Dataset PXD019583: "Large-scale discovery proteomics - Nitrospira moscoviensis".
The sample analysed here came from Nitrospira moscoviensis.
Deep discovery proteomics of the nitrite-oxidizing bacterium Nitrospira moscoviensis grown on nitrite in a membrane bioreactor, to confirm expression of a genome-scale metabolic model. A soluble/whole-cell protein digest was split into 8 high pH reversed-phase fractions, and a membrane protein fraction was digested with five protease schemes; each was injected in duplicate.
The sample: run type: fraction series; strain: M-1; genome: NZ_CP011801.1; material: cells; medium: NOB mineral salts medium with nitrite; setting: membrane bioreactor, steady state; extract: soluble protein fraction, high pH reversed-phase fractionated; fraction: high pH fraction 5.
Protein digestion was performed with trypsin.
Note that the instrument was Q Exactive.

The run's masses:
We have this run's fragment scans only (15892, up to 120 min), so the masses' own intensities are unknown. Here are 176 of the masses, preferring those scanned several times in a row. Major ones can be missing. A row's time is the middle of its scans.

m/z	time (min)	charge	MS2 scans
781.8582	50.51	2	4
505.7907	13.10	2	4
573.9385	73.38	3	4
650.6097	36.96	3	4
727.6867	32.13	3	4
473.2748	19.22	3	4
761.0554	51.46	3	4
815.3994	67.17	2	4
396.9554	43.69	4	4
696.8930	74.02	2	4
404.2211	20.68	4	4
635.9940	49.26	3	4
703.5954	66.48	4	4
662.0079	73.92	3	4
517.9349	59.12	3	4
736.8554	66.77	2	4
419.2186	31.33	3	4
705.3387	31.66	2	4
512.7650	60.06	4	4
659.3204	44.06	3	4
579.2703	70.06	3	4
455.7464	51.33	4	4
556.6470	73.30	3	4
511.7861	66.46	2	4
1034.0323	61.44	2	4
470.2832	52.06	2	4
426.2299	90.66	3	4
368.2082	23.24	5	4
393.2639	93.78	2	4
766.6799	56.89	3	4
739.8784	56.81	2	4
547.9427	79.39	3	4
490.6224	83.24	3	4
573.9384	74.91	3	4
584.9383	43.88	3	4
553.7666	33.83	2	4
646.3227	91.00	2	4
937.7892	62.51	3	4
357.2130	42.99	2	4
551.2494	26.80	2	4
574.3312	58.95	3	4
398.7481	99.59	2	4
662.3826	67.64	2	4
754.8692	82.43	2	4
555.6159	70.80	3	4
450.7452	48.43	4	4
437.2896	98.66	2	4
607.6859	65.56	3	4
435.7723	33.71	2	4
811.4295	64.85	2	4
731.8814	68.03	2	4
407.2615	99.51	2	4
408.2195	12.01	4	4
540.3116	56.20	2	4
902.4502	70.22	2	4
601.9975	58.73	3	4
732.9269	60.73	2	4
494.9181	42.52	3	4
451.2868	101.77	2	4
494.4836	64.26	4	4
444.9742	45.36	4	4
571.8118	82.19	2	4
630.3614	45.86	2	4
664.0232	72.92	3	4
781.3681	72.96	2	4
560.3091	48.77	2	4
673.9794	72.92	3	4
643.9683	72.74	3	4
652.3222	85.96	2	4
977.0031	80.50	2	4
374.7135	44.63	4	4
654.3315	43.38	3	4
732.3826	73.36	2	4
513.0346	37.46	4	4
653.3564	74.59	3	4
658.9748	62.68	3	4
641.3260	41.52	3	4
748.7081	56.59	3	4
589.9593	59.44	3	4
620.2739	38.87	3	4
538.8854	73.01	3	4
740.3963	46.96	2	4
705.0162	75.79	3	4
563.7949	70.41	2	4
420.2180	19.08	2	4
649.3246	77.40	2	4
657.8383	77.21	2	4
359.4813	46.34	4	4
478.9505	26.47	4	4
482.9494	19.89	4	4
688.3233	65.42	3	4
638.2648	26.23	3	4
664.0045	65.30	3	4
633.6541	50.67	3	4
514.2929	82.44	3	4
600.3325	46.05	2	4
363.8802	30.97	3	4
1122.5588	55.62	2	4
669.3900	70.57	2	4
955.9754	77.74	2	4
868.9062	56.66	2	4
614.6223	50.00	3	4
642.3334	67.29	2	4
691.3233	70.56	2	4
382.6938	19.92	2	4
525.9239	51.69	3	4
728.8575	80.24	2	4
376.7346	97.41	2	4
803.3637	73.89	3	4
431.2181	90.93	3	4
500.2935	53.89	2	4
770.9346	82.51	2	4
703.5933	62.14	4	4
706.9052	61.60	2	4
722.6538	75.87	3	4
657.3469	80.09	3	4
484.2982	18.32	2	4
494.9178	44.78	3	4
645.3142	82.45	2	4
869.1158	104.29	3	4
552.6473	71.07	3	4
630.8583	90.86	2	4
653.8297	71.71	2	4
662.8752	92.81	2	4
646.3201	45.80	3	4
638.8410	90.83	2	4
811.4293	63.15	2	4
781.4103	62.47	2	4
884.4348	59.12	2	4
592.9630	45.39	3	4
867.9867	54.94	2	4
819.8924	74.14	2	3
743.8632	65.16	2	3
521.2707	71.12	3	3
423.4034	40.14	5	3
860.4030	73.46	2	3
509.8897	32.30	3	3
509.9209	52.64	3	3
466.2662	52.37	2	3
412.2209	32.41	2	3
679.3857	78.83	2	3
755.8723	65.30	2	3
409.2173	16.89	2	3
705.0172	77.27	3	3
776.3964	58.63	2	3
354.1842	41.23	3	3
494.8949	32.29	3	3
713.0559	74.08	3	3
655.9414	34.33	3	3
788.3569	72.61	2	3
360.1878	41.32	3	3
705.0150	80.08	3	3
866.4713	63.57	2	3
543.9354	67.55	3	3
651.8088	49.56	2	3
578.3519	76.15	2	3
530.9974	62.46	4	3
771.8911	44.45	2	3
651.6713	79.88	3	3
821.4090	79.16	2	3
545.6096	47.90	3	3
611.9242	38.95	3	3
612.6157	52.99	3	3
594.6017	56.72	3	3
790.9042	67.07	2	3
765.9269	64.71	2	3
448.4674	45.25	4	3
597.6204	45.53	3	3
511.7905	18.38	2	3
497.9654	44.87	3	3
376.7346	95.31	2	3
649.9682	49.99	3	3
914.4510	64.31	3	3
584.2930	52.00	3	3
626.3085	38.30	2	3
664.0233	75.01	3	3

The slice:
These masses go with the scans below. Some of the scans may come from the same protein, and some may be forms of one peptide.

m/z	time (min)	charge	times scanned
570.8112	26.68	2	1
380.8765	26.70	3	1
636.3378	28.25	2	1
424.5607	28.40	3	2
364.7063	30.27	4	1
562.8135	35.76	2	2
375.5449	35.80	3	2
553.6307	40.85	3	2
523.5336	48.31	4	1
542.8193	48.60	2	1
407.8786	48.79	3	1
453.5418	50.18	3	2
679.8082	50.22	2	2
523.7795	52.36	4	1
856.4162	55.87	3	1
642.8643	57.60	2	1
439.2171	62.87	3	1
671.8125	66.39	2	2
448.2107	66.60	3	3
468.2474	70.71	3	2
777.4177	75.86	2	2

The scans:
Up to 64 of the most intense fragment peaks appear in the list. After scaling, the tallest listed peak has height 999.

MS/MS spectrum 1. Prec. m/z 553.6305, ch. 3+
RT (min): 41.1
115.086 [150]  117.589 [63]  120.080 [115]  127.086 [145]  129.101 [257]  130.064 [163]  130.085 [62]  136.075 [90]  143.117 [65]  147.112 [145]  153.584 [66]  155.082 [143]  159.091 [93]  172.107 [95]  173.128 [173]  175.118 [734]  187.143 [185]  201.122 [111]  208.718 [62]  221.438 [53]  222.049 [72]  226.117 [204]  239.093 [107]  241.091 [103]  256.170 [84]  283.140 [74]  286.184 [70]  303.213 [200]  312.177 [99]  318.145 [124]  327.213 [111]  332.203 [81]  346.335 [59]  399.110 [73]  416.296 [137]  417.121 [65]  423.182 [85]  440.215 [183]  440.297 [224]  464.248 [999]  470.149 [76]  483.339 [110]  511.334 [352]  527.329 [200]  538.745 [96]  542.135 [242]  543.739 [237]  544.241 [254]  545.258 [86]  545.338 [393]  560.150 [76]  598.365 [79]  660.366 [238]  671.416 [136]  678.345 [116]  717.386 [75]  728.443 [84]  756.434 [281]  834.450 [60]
Putative IDs:
1. RGLIASTGPQVDPGYK 99%
Protein: Putative dCTP deaminase (NITMOv2_3786, A0A0K2GHR9)
Peak assignments: y4 464.248 | b5 511.334 | b8 756.434 | y1-H2O 129.101 | b4 440.297 | int PQVD 440.215 | y1 147.112 | int PGY 318.145 | y6 678.345 | b3 327.213 | a5 483.339 | immonium Y 136.075 | a8 728.443 | b5^2 256.170 | b6 598.365 | int GPQ 283.140 | y1-NH3 130.085

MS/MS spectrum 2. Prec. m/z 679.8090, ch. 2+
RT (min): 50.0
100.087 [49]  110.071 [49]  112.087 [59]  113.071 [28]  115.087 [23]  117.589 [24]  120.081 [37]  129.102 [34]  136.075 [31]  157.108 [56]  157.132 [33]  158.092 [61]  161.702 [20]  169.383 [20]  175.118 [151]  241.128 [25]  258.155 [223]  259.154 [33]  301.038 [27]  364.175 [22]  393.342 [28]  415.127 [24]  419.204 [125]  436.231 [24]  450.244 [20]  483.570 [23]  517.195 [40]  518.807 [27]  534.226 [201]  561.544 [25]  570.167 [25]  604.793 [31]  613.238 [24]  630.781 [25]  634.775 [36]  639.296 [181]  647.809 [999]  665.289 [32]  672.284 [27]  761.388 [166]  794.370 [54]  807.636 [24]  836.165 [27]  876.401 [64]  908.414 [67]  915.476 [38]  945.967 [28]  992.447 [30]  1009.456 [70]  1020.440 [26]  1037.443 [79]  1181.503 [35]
Putative IDs:
1. RFDDFLNEM(+15.99)R 99%
Protein: Putative dCTP deaminase (NITMOv2_3786, A0A0K2GHR9)
Peak assignments: precursor-CH4SO^2 647.809 | y2-CH4SO 258.155 | b4 534.226 | y6-CH4SO 761.388 | y1 175.118 | b3 419.204 | y8-H2O 1037.443 | b7 908.414 | y1-NH3 158.092 | immonium R-NH3 112.087 | y1-H2O 157.108 | b6 794.370 | b4-NH3 517.195 | immonium F 120.081 | b8-NH3 1020.440

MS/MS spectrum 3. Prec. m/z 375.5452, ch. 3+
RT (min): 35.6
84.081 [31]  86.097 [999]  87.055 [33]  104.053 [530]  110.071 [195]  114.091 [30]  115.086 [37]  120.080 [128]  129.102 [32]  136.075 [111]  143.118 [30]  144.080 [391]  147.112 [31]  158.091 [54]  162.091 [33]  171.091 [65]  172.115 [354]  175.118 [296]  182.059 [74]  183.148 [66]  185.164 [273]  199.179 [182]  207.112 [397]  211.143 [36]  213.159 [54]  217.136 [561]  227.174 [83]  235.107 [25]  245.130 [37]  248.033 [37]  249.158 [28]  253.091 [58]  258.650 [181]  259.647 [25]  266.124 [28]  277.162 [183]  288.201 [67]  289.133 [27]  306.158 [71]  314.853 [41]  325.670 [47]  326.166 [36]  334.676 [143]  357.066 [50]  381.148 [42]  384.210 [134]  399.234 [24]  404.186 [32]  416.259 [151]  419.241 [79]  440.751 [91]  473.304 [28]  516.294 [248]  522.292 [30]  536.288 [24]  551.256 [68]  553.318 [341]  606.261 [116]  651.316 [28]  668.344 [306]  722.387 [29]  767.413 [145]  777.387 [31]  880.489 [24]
Putative IDs:
1. MILVDHQIR 99%
Protein: Putative dCTP deaminase (NITMOv2_3786, A0A0K2GHR9)
Peak assignments: immonium L/I 86.097 | a2 217.136 | immonium M 104.053 | y4 553.318 | y5 668.344 | y1 175.118 | int LV-CO 185.164 | immonium H 110.071 | y4^2 277.162 | int IL-CO 199.179 | y3 416.259 | y6 767.413 | y5^2 334.676 | y6^2 384.210 | y7^2 440.751 | int IL 227.174 | y2 288.201 | int DH 253.091 | y1-NH3 158.091 | int LV 213.159 | y5-H2O^2 325.670 | int DHQ 381.148 | b2 245.130 | y5-NH3^2 326.166 | int HQ 266.124 | y5-NH3 651.316 | y3-NH3 399.234 | y4-NH3 536.288 | y7 880.489

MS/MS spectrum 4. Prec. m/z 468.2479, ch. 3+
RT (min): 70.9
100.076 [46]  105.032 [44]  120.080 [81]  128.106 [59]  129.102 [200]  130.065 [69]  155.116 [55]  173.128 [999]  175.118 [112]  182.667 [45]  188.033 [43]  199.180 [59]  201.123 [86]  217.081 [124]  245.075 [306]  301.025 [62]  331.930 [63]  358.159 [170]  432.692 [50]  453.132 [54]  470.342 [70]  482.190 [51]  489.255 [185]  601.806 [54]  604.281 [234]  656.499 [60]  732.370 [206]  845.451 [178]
Putative IDs:
1. SIDEIIKDWQR 99%
Protein: histidine kinase (NITMOv2_3631, A0A0K2GGD8)
Peak assignments: a2 173.128 | int DE 245.075 | y4 604.281 | y5 732.370 | y3 489.255 | y6 845.451 | int IDE 358.159 | int DE-CO 217.081 | y1 175.118 | b2 201.123 | y9^2 601.806

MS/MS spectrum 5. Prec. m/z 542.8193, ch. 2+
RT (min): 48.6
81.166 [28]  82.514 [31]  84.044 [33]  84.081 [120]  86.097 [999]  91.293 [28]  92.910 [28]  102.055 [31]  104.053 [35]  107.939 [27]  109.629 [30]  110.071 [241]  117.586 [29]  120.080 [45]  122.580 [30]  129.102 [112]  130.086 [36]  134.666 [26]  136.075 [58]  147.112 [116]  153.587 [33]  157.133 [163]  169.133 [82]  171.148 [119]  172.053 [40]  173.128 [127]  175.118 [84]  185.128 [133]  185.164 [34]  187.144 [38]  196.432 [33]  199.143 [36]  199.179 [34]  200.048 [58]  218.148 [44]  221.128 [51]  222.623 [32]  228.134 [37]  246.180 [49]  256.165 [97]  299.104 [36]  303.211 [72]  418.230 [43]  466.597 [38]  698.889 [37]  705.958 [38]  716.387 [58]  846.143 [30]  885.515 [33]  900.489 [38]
Putative IDs:
1. IAAINALGDVK 99%
Protein: HEAT repeat domain-containing protein (NITMOv2_1181, A0A0K2GAI1)
Peak assignments: immonium L/I 86.097 | a2 157.133 | b2 185.128 | immonium K-NH3 84.081 | y1 147.112 | y1-H2O 129.102 | b3 256.165 | y7 716.387 | y2 246.180 | y4 418.230 | int IN 228.134 | y1-NH3 130.086

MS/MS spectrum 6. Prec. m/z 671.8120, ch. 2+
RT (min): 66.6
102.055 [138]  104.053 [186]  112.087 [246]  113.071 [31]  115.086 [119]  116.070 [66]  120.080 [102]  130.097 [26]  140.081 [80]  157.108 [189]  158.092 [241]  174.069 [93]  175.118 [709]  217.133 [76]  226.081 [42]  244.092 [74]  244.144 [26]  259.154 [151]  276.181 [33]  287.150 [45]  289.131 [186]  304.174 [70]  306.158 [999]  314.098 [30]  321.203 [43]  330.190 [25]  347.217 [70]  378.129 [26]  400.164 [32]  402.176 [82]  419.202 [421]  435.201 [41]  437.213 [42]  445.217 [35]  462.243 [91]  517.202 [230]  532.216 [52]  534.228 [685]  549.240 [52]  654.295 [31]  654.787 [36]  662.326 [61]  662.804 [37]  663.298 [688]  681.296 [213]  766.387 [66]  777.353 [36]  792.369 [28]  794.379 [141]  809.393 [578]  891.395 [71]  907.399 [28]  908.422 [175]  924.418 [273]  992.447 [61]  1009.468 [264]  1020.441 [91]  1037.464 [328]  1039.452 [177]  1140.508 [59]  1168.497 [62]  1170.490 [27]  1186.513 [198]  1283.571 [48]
Relative to scan 2, the neutral mass is about 15.99 Da lighter. Recurring here: scan 2's b3, b4, b6, b7 and y1.
Putative IDs:
1. RFDDFLNEMR 99%
Protein: Putative dCTP deaminase (NITMOv2_3786, A0A0K2GHR9)
Peak assignments: y2 306.158 | y1 175.118 | precursor-NH3^2 663.298 | b4 534.228 | y6 809.393 | b3 419.202 | b8 1037.464 | y7 924.418 | a8 1009.468 | immonium R-NH3 112.087 | y1-NH3 158.092 | b4-NH3 517.202 | b5 681.296 | y9 1186.513 | y1-H2O 157.108 | y2-NH3 289.131 | immonium M 104.053 | y8 1039.452 | b7 908.422 | b6 794.379 | immonium E 102.055 | immonium F 120.080 | b8-NH3 1020.441 | b3-NH3 402.176 | int NE 244.092 | b7-NH3 891.395 | b2 304.174 | a6 766.387 | b9 1168.497 | y5 662.326 | a9 1140.508 | y4-NH3 532.216 | y4 549.240 | b2-NH3 287.150 | int NE-H2O 226.081 | y3 435.201 | precursor-H2O^2 662.804 | b6-NH3 777.353 | a2 276.181 | y6-NH3 792.369 | y7-NH3 907.399 | int FDD 378.129

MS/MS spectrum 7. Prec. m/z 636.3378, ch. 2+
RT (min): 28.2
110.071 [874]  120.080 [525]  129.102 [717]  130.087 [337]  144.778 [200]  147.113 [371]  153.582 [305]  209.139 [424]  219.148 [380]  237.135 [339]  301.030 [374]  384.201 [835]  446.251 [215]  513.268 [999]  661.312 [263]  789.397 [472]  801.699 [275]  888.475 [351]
Putative IDs:
1. FVHVNQTGLEK 90%
Protein: histidine kinase (NITMOv2_3631, A0A0K2GGD8)
Peak assignments: y9^2 513.268 | immonium H 110.071 | b3 384.201 | y1-H2O 129.102 | immonium F 120.080 | y7 789.397 | int VH-CO 209.139 | a2 219.148 | y1 147.113 | y8 888.475 | int VH 237.135 | y1-NH3 130.087

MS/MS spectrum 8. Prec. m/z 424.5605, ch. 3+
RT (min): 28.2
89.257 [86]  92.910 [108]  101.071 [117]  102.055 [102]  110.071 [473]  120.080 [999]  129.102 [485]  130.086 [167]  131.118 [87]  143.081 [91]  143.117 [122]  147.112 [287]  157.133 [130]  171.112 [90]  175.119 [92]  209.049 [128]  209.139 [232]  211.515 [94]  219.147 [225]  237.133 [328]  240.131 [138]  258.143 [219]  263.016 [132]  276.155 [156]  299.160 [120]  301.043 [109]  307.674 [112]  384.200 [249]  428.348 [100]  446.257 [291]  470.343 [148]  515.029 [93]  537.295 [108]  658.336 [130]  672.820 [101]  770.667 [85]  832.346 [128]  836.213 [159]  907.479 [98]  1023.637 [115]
Putative IDs:
1. FVHVNQTGLEK 99%
Protein: histidine kinase (NITMOv2_3631, A0A0K2GGD8)
Peak assignments: immonium F 120.080 | y1-H2O 129.102 | immonium H 110.071 | int VH 237.133 | y4 446.257 | y1 147.112 | b3 384.200 | int VH-CO 209.139 | a2 219.147 | y2-H2O 258.143 | y1-NH3 130.086 | y2 276.155 | y6-NH3 658.336 | int GL-CO 143.117 | b5^2 299.160 | immonium Q 101.071 | immonium E 102.055 | int GL 171.112

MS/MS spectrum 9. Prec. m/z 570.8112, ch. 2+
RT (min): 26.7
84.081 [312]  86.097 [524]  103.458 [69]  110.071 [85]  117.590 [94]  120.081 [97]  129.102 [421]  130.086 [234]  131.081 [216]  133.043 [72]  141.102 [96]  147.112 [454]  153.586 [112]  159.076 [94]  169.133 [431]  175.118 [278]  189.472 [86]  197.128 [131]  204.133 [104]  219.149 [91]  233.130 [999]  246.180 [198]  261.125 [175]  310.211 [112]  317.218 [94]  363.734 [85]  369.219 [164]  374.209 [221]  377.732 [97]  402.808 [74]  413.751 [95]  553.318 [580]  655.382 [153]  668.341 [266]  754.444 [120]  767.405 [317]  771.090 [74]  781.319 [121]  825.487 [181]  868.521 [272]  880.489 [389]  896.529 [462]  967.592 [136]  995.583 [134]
Relative to scan 3, the neutral mass is about 15.99 Da heavier. Recurring here: that scan's y1, y4, y5, y6 and y7. Shifted by that mass: that scan's b2 to 261.125.
Putative IDs:
1. M(+15.99)ILVDHQIR 99%
Protein: Putative dCTP deaminase (NITMOv2_3786, A0A0K2GHR9)
Peak assignments: a2 233.130 | y4 553.318 | immonium L/I 86.097 | y7 880.489 | y6 767.405 | y1 175.118 | y5 668.341 | b3 374.209 | b2 261.125 | b2-CH4SO 197.128 | b3-CH4SO 310.211 | immonium H 110.071
Probable co-eluting peptide: LRGTLNVAAVK, charge 2, m/z 571.35; its peaks: y1 147.112 | y2 246.180 | y3 317.218 | b6 655.382 | b8 825.487 | b9 896.529

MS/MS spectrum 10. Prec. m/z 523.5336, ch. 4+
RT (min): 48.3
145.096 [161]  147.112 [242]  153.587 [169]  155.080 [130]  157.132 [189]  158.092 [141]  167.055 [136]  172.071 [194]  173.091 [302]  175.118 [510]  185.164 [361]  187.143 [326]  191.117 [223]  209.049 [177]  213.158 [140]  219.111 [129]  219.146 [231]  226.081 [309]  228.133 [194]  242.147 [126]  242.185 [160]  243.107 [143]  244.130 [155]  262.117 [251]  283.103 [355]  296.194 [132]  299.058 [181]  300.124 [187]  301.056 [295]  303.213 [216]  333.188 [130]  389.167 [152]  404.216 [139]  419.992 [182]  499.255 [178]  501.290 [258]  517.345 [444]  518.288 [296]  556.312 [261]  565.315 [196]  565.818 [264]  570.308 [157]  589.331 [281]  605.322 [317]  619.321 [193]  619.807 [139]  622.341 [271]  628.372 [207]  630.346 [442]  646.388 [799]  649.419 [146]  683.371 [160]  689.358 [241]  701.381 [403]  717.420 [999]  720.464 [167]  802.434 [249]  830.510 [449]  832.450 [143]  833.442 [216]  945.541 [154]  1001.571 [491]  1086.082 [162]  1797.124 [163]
Putative IDs:
1. LKTDTAAFNQGNLAETLRK 99%
Protein: Uncharacterized protein (NITMOv2_3174, A0A0K2GF39)
Peak assignments: y6 717.420 | y5 646.388 | y9 1001.571 | y7 830.510 | y4 517.345 | b6 630.346 | b7 701.381 | y11^2 622.341 | y10^2 iso1 565.818 | y10-H2O^2 556.312 | y9^2 501.290 | y1 147.112 | y2 303.213 | y5-H2O 628.372 | y10^2 565.315 | b2 242.185 | b7-H2O 683.371 | int TAA 244.130 | int TDTA 389.167

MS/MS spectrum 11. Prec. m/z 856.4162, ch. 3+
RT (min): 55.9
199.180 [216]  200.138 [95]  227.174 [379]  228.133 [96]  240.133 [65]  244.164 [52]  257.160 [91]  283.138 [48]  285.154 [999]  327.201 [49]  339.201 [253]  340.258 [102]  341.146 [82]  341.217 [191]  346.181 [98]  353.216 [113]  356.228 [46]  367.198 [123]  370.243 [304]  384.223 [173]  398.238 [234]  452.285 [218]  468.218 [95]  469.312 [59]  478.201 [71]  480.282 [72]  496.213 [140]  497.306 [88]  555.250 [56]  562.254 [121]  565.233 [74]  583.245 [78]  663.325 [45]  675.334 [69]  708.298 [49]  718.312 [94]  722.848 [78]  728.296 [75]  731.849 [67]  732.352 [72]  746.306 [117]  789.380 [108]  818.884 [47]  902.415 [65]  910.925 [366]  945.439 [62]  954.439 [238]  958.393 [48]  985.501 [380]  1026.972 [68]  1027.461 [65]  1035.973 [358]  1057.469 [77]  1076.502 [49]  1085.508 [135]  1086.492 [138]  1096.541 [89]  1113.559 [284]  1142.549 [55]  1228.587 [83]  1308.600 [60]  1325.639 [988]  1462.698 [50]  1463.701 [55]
Putative IDs:
1. IGNLVYSPSSSHPDQPVNLSENGR 99%
Protein: Putative dCTP deaminase (NITMOv2_3786, A0A0K2GHR9)
Peak assignments: b3 285.154 | y12 1325.639 | y9 985.501 | y17^2 910.925 | y19^2 1035.973 | a4 370.243 | y10 1113.559 | y18^2 954.439 | b4 398.238 | int GNLV 384.223 | int PSSSH 496.213 | y20^2 1085.508 | y5 562.254 | y7 789.380 | y3 346.181 | int NL 228.133 | int NL-CO 200.138 | a3 257.160 | y10-NH3 1096.541 | b5 497.306 | y11 1228.587 | int PDQ 341.146 | y13-H2O^2 722.848 | y13^2 iso1 732.352 | b5-NH3 480.282 | int HPDQ 478.201 | y6 675.334 | y19-H2O^2 1026.972 | y13^2 731.849 | y17-NH3^2 902.415 | y19-NH3^2 1027.461 | y18-H2O^2 945.439 | y12-NH3 1308.600 | a5 469.312 | y13 iso1 1463.701 | y13 1462.698 | int NLV 327.201 | y20-H2O^2 1076.502 | y15^2 818.884 | y12^2 663.325

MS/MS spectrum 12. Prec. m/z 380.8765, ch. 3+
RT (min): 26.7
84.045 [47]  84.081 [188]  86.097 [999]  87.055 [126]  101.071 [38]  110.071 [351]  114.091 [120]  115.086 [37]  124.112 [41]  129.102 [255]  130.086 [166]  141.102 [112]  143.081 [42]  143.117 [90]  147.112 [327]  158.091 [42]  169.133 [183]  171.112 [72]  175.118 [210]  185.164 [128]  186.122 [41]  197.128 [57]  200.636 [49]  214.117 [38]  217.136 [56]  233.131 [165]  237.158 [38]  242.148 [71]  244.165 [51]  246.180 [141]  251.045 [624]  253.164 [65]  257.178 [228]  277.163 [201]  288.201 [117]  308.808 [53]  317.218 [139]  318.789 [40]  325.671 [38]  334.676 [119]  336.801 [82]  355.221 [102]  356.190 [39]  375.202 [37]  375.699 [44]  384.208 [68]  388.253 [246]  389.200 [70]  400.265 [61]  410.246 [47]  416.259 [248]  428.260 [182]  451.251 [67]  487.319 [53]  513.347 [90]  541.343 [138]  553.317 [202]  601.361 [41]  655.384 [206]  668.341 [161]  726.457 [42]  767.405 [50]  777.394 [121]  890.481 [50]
The same neutral mass as scan 9, at another charge and at about the same time. The peaks in common include scan 9's y1, y4, y5 and y6.
Putative IDs:
1. M(+15.99)ILVDHQIR 99%
Protein: Putative dCTP deaminase (NITMOv2_3786, A0A0K2GHR9)
Peak assignments: immonium L/I 86.097 | immonium H 110.071 | y3 416.259 | y1 175.118 | y4 553.317 | y4^2 277.163 | a2 233.131 | y5 668.341 | y5^2 334.676 | y2 288.201 | y6^2 384.208 | b2-CH4SO 197.128 | y6 767.405 | immonium Q-NH3 84.045 | y6-NH3^2 375.699 | y1-NH3 158.091 | immonium Q 101.071 | y5-H2O^2 325.671 | precursor-NH3^3 375.202
Probable co-eluting peptide: LRGTLNVAAVK, charge 3, m/z 381.24; its peaks: y1 147.112 | y2 246.180 | y3 317.218 | y4 388.253 | b4 428.260 | y5 487.319 | b5 541.343 | y6 601.361 | b6 655.384

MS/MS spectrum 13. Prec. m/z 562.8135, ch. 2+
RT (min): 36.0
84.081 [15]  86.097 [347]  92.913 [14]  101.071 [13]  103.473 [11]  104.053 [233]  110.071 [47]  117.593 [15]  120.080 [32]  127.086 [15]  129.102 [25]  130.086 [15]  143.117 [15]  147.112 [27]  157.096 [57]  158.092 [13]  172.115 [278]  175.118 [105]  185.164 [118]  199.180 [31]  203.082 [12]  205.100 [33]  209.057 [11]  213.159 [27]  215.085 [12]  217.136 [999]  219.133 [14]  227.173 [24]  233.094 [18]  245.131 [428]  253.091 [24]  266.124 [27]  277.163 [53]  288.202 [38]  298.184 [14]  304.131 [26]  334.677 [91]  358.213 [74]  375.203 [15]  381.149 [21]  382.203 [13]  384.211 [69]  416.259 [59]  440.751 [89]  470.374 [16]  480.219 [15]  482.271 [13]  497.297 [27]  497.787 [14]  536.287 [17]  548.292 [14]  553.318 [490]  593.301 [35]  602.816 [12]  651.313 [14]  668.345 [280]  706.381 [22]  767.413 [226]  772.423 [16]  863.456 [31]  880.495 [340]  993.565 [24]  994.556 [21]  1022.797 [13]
The same neutral mass as scan 3, at another charge and at about the same time. Shared peaks include that scan's y4, y4^2, y5, y5^2, y6, y6^2, y7 and y7^2.
Putative IDs:
1. MILVDHQIR 99%
Protein: Putative dCTP deaminase (NITMOv2_3786, A0A0K2GHR9)
Peak assignments: a2 217.136 | y4 553.318 | b2 245.131 | immonium L/I 86.097 | y7 880.495 | y5 668.345 | immonium M 104.053 | y6 767.413 | int LV-CO 185.164 | y1 175.118 | y5^2 334.677 | y7^2 440.751 | b3 358.213 | y6^2 384.211 | y3 416.259 | y4^2 277.163 | immonium H 110.071 | y2 288.202 | int IL-CO 199.180 | int LV 213.159 | y8^2 497.297 | int HQ 266.124 | int IL 227.173 | int DH 253.091 | int DHQ 381.149 | y4-NH3 536.287 | y6-H2O^2 375.203 | int VDHQ 480.219 | y5-NH3 651.313 | y1-NH3 158.092 | immonium Q 101.071

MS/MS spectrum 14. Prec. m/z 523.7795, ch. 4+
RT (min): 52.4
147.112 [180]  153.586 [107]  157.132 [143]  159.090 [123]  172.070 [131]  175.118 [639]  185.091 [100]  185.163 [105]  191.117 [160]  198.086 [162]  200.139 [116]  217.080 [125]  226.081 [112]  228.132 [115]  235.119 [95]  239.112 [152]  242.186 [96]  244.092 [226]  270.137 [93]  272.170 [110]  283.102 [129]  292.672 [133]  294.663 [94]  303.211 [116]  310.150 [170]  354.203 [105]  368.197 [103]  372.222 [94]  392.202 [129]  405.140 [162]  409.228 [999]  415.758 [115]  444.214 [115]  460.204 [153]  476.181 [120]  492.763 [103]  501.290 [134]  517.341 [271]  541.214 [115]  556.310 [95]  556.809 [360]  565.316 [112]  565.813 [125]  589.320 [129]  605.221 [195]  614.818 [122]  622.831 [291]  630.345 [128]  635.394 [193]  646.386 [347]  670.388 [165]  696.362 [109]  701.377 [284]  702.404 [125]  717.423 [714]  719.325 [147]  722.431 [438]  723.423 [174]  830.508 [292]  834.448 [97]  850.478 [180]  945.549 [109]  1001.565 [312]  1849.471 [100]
Compared with scan 10, the neutral mass is about 0.98 Da heavier. Shared peaks include that scan's y2, y4, y5, y6, y7, y9, y9^2 and y10^2. Shifted by that mass, divided by the ion's charge: scan 10's y11^2 to 622.831.
Putative IDs:
1. LKTDTAAFN(+0.98)QGNLAETLRK 80%
2. LKTDTAAFNQ(+0.98)GNLAETLRK 15%
The peaks do not settle the modification site.
Protein: Uncharacterized protein (NITMOv2_3174, A0A0K2GF39)
Peak assignments, taking the likeliest candidate: y6 717.423 | y10-NH3^2 556.809 | y5 646.386 | y9 1001.565 | y7 830.508 | y11^2 622.831 | b7 701.377 | y4 517.341 | y1 147.112 | y9^2 501.290 | b6 630.345 | y10^2 iso1 565.813 | y2 303.211 | y3-NH3^2 200.139 | y7^2 415.758 | y10^2 565.316 | y12^2 696.362 | b2 242.186 | y10-H2O^2 556.310

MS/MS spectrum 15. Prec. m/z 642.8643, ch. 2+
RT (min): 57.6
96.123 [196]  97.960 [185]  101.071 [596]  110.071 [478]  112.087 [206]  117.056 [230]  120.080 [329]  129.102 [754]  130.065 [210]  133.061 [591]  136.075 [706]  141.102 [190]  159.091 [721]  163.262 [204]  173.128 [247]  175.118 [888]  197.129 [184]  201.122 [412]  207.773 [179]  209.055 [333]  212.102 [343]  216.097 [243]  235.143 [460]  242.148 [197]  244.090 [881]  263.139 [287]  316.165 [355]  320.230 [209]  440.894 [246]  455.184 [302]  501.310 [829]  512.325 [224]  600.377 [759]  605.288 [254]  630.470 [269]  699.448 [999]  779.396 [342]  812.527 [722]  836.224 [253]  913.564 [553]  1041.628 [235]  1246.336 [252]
Putative IDs:
1. DQQTLVVGGLVR 99%
Protein: Putative general secretion pathway protein D (NITMOv2_4575, A0A0K2GJ26)
Peak assignments: y7 699.448 | y1 175.118 | b2 244.090 | y5 501.310 | y6 600.377 | y8 812.527 | immonium Q 101.071 | y9 913.564 | b4-H2O 455.184 | a2 216.097 | y10 1041.628 | y10-H2O^2 512.325 | immonium R-NH3 112.087

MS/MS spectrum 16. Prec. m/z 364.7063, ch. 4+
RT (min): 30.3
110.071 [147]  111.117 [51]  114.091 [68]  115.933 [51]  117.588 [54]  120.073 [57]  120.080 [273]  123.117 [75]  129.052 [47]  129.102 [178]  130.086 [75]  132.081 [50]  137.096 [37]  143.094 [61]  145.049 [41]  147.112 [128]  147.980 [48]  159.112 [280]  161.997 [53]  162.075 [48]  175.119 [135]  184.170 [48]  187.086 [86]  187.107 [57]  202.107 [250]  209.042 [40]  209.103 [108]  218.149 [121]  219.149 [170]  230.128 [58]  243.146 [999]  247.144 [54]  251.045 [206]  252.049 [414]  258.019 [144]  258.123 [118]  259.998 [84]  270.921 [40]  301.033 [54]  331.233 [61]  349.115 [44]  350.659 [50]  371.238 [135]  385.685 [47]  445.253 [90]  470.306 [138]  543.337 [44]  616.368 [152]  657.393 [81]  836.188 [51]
Putative IDs:
1. AHPHEQIQAILAK 90%
Protein: Putative Helicase (C-terminal) (NITMOv2_2415, A0A0K2GCZ6)
Peak assignments: y1-H2O 129.102 | immonium H 110.071 | y1 147.112 | y2 218.149 | b2 209.103 | y1-NH3 130.086 | y3 331.233 | b6^2 350.659

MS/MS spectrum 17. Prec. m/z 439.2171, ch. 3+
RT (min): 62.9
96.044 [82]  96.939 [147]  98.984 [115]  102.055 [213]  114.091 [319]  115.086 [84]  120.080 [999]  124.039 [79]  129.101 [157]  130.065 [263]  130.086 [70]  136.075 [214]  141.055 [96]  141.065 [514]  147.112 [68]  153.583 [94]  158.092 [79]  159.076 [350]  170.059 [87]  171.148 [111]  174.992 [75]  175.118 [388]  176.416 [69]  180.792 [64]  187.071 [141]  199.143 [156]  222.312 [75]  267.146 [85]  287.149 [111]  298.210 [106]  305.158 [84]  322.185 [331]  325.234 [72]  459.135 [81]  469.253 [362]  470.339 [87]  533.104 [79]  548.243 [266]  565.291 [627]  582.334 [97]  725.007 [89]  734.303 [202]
Putative IDs:
1. GEFREDLFFR 99%
Protein: Sigma-54 dependent transcriptional regulator (atoC, A0A0K2GEN3)
Peak assignments: immonium F 120.080 | y8^2 565.291 | y1 175.118 | y3 469.253 | a2 159.076 | y2 322.185 | int FRED 548.243 | immonium E 102.055 | b6 734.303 | b2 187.071 | y4 582.334 | y2-NH3 305.158 | y1-NH3 158.092

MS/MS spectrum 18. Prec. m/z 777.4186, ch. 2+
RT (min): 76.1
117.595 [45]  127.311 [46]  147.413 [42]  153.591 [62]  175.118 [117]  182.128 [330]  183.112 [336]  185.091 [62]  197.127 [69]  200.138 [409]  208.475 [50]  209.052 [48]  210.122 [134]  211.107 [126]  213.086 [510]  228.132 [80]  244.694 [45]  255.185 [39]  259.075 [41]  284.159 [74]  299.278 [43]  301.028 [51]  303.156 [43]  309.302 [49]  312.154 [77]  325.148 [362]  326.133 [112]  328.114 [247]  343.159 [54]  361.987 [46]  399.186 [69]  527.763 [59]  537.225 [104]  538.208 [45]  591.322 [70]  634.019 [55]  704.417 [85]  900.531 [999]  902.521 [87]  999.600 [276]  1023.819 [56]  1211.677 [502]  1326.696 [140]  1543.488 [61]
Putative IDs:
1. QVDPDVPVIMLTAR 99%
Protein: Sigma-54 dependent transcriptional regulator (atoC, A0A0K2GEN3)
Peak assignments: y8 900.531 | int DP 213.086 | y11 1211.677 | a2 200.138 | b3-H2O 325.148 | y9 999.600 | int DPD 328.114 | y12 1326.696 | b2-H2O 210.122 | b2-NH3 211.107 | y1 175.118 | b3-NH3 326.133 | b5-H2O 537.225 | y6 704.417 | b2 228.132 | int VDP 312.154 | y5 591.322 | int VP 197.127 | int DP-CO 185.091 | b3 343.159 | b5-NH3 538.208

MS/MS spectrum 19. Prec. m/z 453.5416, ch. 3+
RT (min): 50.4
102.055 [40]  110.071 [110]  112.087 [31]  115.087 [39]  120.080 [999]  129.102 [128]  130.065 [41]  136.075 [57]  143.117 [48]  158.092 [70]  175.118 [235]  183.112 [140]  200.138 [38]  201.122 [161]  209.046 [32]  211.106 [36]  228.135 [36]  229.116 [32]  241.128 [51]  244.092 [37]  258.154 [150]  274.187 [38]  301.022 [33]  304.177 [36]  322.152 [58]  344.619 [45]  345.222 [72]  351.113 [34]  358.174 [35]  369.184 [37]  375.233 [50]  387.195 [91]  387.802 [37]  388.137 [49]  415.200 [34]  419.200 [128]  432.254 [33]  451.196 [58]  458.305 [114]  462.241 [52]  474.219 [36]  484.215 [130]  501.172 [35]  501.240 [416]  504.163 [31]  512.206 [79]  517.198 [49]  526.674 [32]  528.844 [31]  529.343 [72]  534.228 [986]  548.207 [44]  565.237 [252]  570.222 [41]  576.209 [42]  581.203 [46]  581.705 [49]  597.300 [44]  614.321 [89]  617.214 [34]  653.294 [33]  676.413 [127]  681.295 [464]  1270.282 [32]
The same neutral mass as scan 2, at another charge and at about the same time. The peaks in common include scan 2's b3, b4 and y1.
Putative IDs:
1. RFDDFLNEM(+15.99)R 99%
Protein: Putative dCTP deaminase (NITMOv2_3786, A0A0K2GHR9)
Peak assignments: immonium F 120.080 | b4 534.228 | b5 681.295 | y4-CH4SO 501.240 | y4 565.237 | y1 175.118 | y2-CH4SO 258.154 | b3 419.200 | y3-CH4SO 387.195 | y5-CH4SO 614.321 | y1-NH3 158.092 | y2 322.152 | y3 451.196 | b4-NH3 517.198 | y4-NH3 548.207 | immonium E 102.055 | int LN-CO 200.138 | int NE 244.092 | b2 304.177 | int LN 228.135 | immonium R-NH3 112.087

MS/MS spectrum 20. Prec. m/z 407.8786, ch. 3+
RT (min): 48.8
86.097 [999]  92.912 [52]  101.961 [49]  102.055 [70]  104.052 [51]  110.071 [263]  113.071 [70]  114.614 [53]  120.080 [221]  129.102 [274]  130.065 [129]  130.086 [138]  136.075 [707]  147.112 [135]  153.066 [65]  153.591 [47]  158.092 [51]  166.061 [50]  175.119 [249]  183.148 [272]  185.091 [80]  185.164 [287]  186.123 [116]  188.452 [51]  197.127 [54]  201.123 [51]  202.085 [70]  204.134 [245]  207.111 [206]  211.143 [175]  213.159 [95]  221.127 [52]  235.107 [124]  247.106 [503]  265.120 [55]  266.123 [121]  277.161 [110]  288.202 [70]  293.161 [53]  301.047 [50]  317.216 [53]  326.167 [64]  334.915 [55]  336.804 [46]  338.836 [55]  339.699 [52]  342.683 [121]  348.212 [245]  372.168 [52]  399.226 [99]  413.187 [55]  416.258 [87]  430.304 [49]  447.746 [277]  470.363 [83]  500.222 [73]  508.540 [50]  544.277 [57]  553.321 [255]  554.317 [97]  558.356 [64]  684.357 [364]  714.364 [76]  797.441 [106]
Putative IDs:
1. EYSFHQILGK 99%
Protein: Transcriptional regulatory protein ZraR (zraR, A0A0K2GHG5)
Peak assignments: immonium L/I 86.097 | immonium Y 136.075 | y1-H2O 129.102 | immonium H 110.071 | y6^2 348.212 | y2 204.134 | immonium F 120.080 | y1-NH3 130.086 | y1 147.112 | y2-H2O 186.123 | int SFHQ 500.222 | a1 102.055 | y5 558.356 | a2 265.120 | y3 317.216 | int SFH 372.168 | y6-NH3^2 339.699 | y4 430.304
Probable co-eluting peptide: VLDPLMHQLR, charge 3, m/z 407.90; its peaks: y1 175.119 | b2 213.159 | y2 288.202 | y3 416.258 | y4 553.321 | y5 684.357 | y6 797.441

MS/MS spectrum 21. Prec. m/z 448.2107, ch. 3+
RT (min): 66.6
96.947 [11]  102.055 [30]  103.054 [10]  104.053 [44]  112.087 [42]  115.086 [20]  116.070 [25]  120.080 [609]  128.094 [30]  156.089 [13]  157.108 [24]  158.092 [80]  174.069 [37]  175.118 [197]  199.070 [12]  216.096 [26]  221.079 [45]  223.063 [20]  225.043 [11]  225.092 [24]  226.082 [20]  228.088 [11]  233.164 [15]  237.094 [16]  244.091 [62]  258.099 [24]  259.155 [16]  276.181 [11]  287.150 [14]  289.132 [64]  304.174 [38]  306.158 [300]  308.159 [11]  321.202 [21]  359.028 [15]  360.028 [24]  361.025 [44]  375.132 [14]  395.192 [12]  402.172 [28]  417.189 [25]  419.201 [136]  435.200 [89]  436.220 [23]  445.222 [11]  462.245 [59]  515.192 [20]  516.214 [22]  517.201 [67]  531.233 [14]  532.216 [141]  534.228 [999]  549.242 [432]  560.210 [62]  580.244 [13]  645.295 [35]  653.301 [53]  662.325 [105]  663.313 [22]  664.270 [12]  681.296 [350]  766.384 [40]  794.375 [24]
Same neutral mass as scan 6, in a different charge state and at about the same time. The peaks in common include that scan's b4, b5, b6, y1, y2, y3, y4 and y5.
Putative IDs:
1. RFDDFLNEMR 99%
Protein: Putative dCTP deaminase (NITMOv2_3786, A0A0K2GHR9)
Peak assignments: b4 534.228 | immonium F 120.080 | y4 549.242 | b5 681.296 | y2 306.158 | y1 175.118 | y4-NH3 532.216 | b3 419.201 | y5 662.325 | y3 435.200 | y1-NH3 158.092 | b4-NH3 517.201 | y2-NH3 289.132 | int NE 244.091 | a5 653.301 | immonium M 104.053 | immonium R-NH3 112.087 | a6 766.384 | b2 304.174 | y5-NH3 645.295 | immonium E 102.055 | b3-NH3 402.172 | int NE-CO 216.096 | y3-H2O 417.189 | y1-H2O 157.108 | b6 794.375 | b4-H2O 516.214 | int NE-H2O 226.082 | int NEM 375.132 | b2-NH3 287.150 | y4-H2O 531.233 | b5-NH3 664.270 | a2 276.181

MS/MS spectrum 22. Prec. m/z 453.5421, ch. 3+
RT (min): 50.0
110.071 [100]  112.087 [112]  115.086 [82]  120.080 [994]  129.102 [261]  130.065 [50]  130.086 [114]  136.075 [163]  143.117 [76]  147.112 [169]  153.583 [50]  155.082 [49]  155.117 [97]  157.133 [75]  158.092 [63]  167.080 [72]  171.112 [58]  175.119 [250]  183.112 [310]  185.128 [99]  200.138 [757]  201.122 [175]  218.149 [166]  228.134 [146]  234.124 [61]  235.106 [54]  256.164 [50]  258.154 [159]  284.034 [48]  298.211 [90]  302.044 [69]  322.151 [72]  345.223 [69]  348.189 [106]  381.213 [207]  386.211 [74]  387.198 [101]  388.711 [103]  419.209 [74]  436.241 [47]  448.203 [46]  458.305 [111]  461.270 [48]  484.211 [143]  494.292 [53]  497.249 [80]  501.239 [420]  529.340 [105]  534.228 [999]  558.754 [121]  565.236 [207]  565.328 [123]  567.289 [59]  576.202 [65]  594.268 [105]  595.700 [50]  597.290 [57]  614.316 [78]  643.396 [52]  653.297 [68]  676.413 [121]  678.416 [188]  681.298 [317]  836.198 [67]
The same neutral mass as scan 2, at another charge and at about the same time. The peaks in common include scan 2's b3, b4 and y1.
Putative IDs:
1. RFDDFLNEM(+15.99)R 99%
Protein: Putative dCTP deaminase (NITMOv2_3786, A0A0K2GHR9)
Peak assignments: b4 534.228 | immonium F 120.080 | y4-CH4SO 501.239 | b5 681.298 | y1 175.119 | y4 565.236 | y2-CH4SO 258.154 | immonium R-NH3 112.087 | y3-CH4SO 387.198 | b3 419.209 | y2 322.151 | a5 653.297 | y1-NH3 158.092

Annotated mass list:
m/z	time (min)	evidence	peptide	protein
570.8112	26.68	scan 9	M(+15.99)ILVDHQIR	Putative dCTP deaminase (A0A0K2GHR9)
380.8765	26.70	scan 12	M(+15.99)ILVDHQIR	Putative dCTP deaminase (A0A0K2GHR9)
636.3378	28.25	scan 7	FVHVNQTGLEK	histidine kinase (A0A0K2GGD8)
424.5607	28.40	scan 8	FVHVNQTGLEK	histidine kinase (A0A0K2GGD8)
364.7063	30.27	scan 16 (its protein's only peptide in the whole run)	AHPHEQIQAILAK	Putative Helicase (C-terminal) (A0A0K2GCZ6) (rests on one peptide)
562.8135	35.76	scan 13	MILVDHQIR	Putative dCTP deaminase (A0A0K2GHR9)
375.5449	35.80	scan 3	MILVDHQIR	Putative dCTP deaminase (A0A0K2GHR9)
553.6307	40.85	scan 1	RGLIASTGPQVDPGYK	Putative dCTP deaminase (A0A0K2GHR9)
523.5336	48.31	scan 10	LKTDTAAFNQGNLAETLRK	Uncharacterized protein (A0A0K2GF39)
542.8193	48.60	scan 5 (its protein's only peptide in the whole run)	IAAINALGDVK	HEAT repeat domain-containing protein (A0A0K2GAI1) (rests on one peptide)
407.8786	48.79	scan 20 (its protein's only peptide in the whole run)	EYSFHQILGK	zraR (rests on one peptide)
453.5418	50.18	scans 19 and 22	RFDDFLNEM(+15.99)R	Putative dCTP deaminase (A0A0K2GHR9)
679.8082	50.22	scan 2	RFDDFLNEM(+15.99)R	Putative dCTP deaminase (A0A0K2GHR9)
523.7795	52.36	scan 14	LKTDTAAFN(+0.98)QGNLAETLRK (site uncertain)	Uncharacterized protein (A0A0K2GF39)
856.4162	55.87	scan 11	IGNLVYSPSSSHPDQPVNLSENGR	Putative dCTP deaminase (A0A0K2GHR9)
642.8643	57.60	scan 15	DQQTLVVGGLVR	Putative general secretion pathway protein D (A0A0K2GJ26)
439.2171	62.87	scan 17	GEFREDLFFR	atoC
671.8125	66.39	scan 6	RFDDFLNEMR	Putative dCTP deaminase (A0A0K2GHR9)
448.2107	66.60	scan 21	RFDDFLNEMR	Putative dCTP deaminase (A0A0K2GHR9)
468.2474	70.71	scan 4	SIDEIIKDWQR	histidine kinase (A0A0K2GGD8)
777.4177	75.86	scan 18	QVDPDVPVIMLTAR	atoC

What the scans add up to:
- Scans 1, 2, 3, 6, 9, 11, 12, 13, 19, 21 and 22: 4 peptides of Putative dCTP deaminase (NITMOv2_3786, A0A0K2GHR9). These scans cover residues 1-9, 36-59, 96-111 and 199-208 of its 304 residues.
- Scans 4, 7 and 8: 2 peptides of histidine kinase (NITMOv2_3631, A0A0K2GGD8). These scans cover residues 98-108 and 444-454 of its 1059 residues.
- Scans 17 and 18: 2 peptides of Sigma-54 dependent transcriptional regulator (atoC, A0A0K2GEN3). These scans cover residues 70-83 and 295-304 of its 470 residues.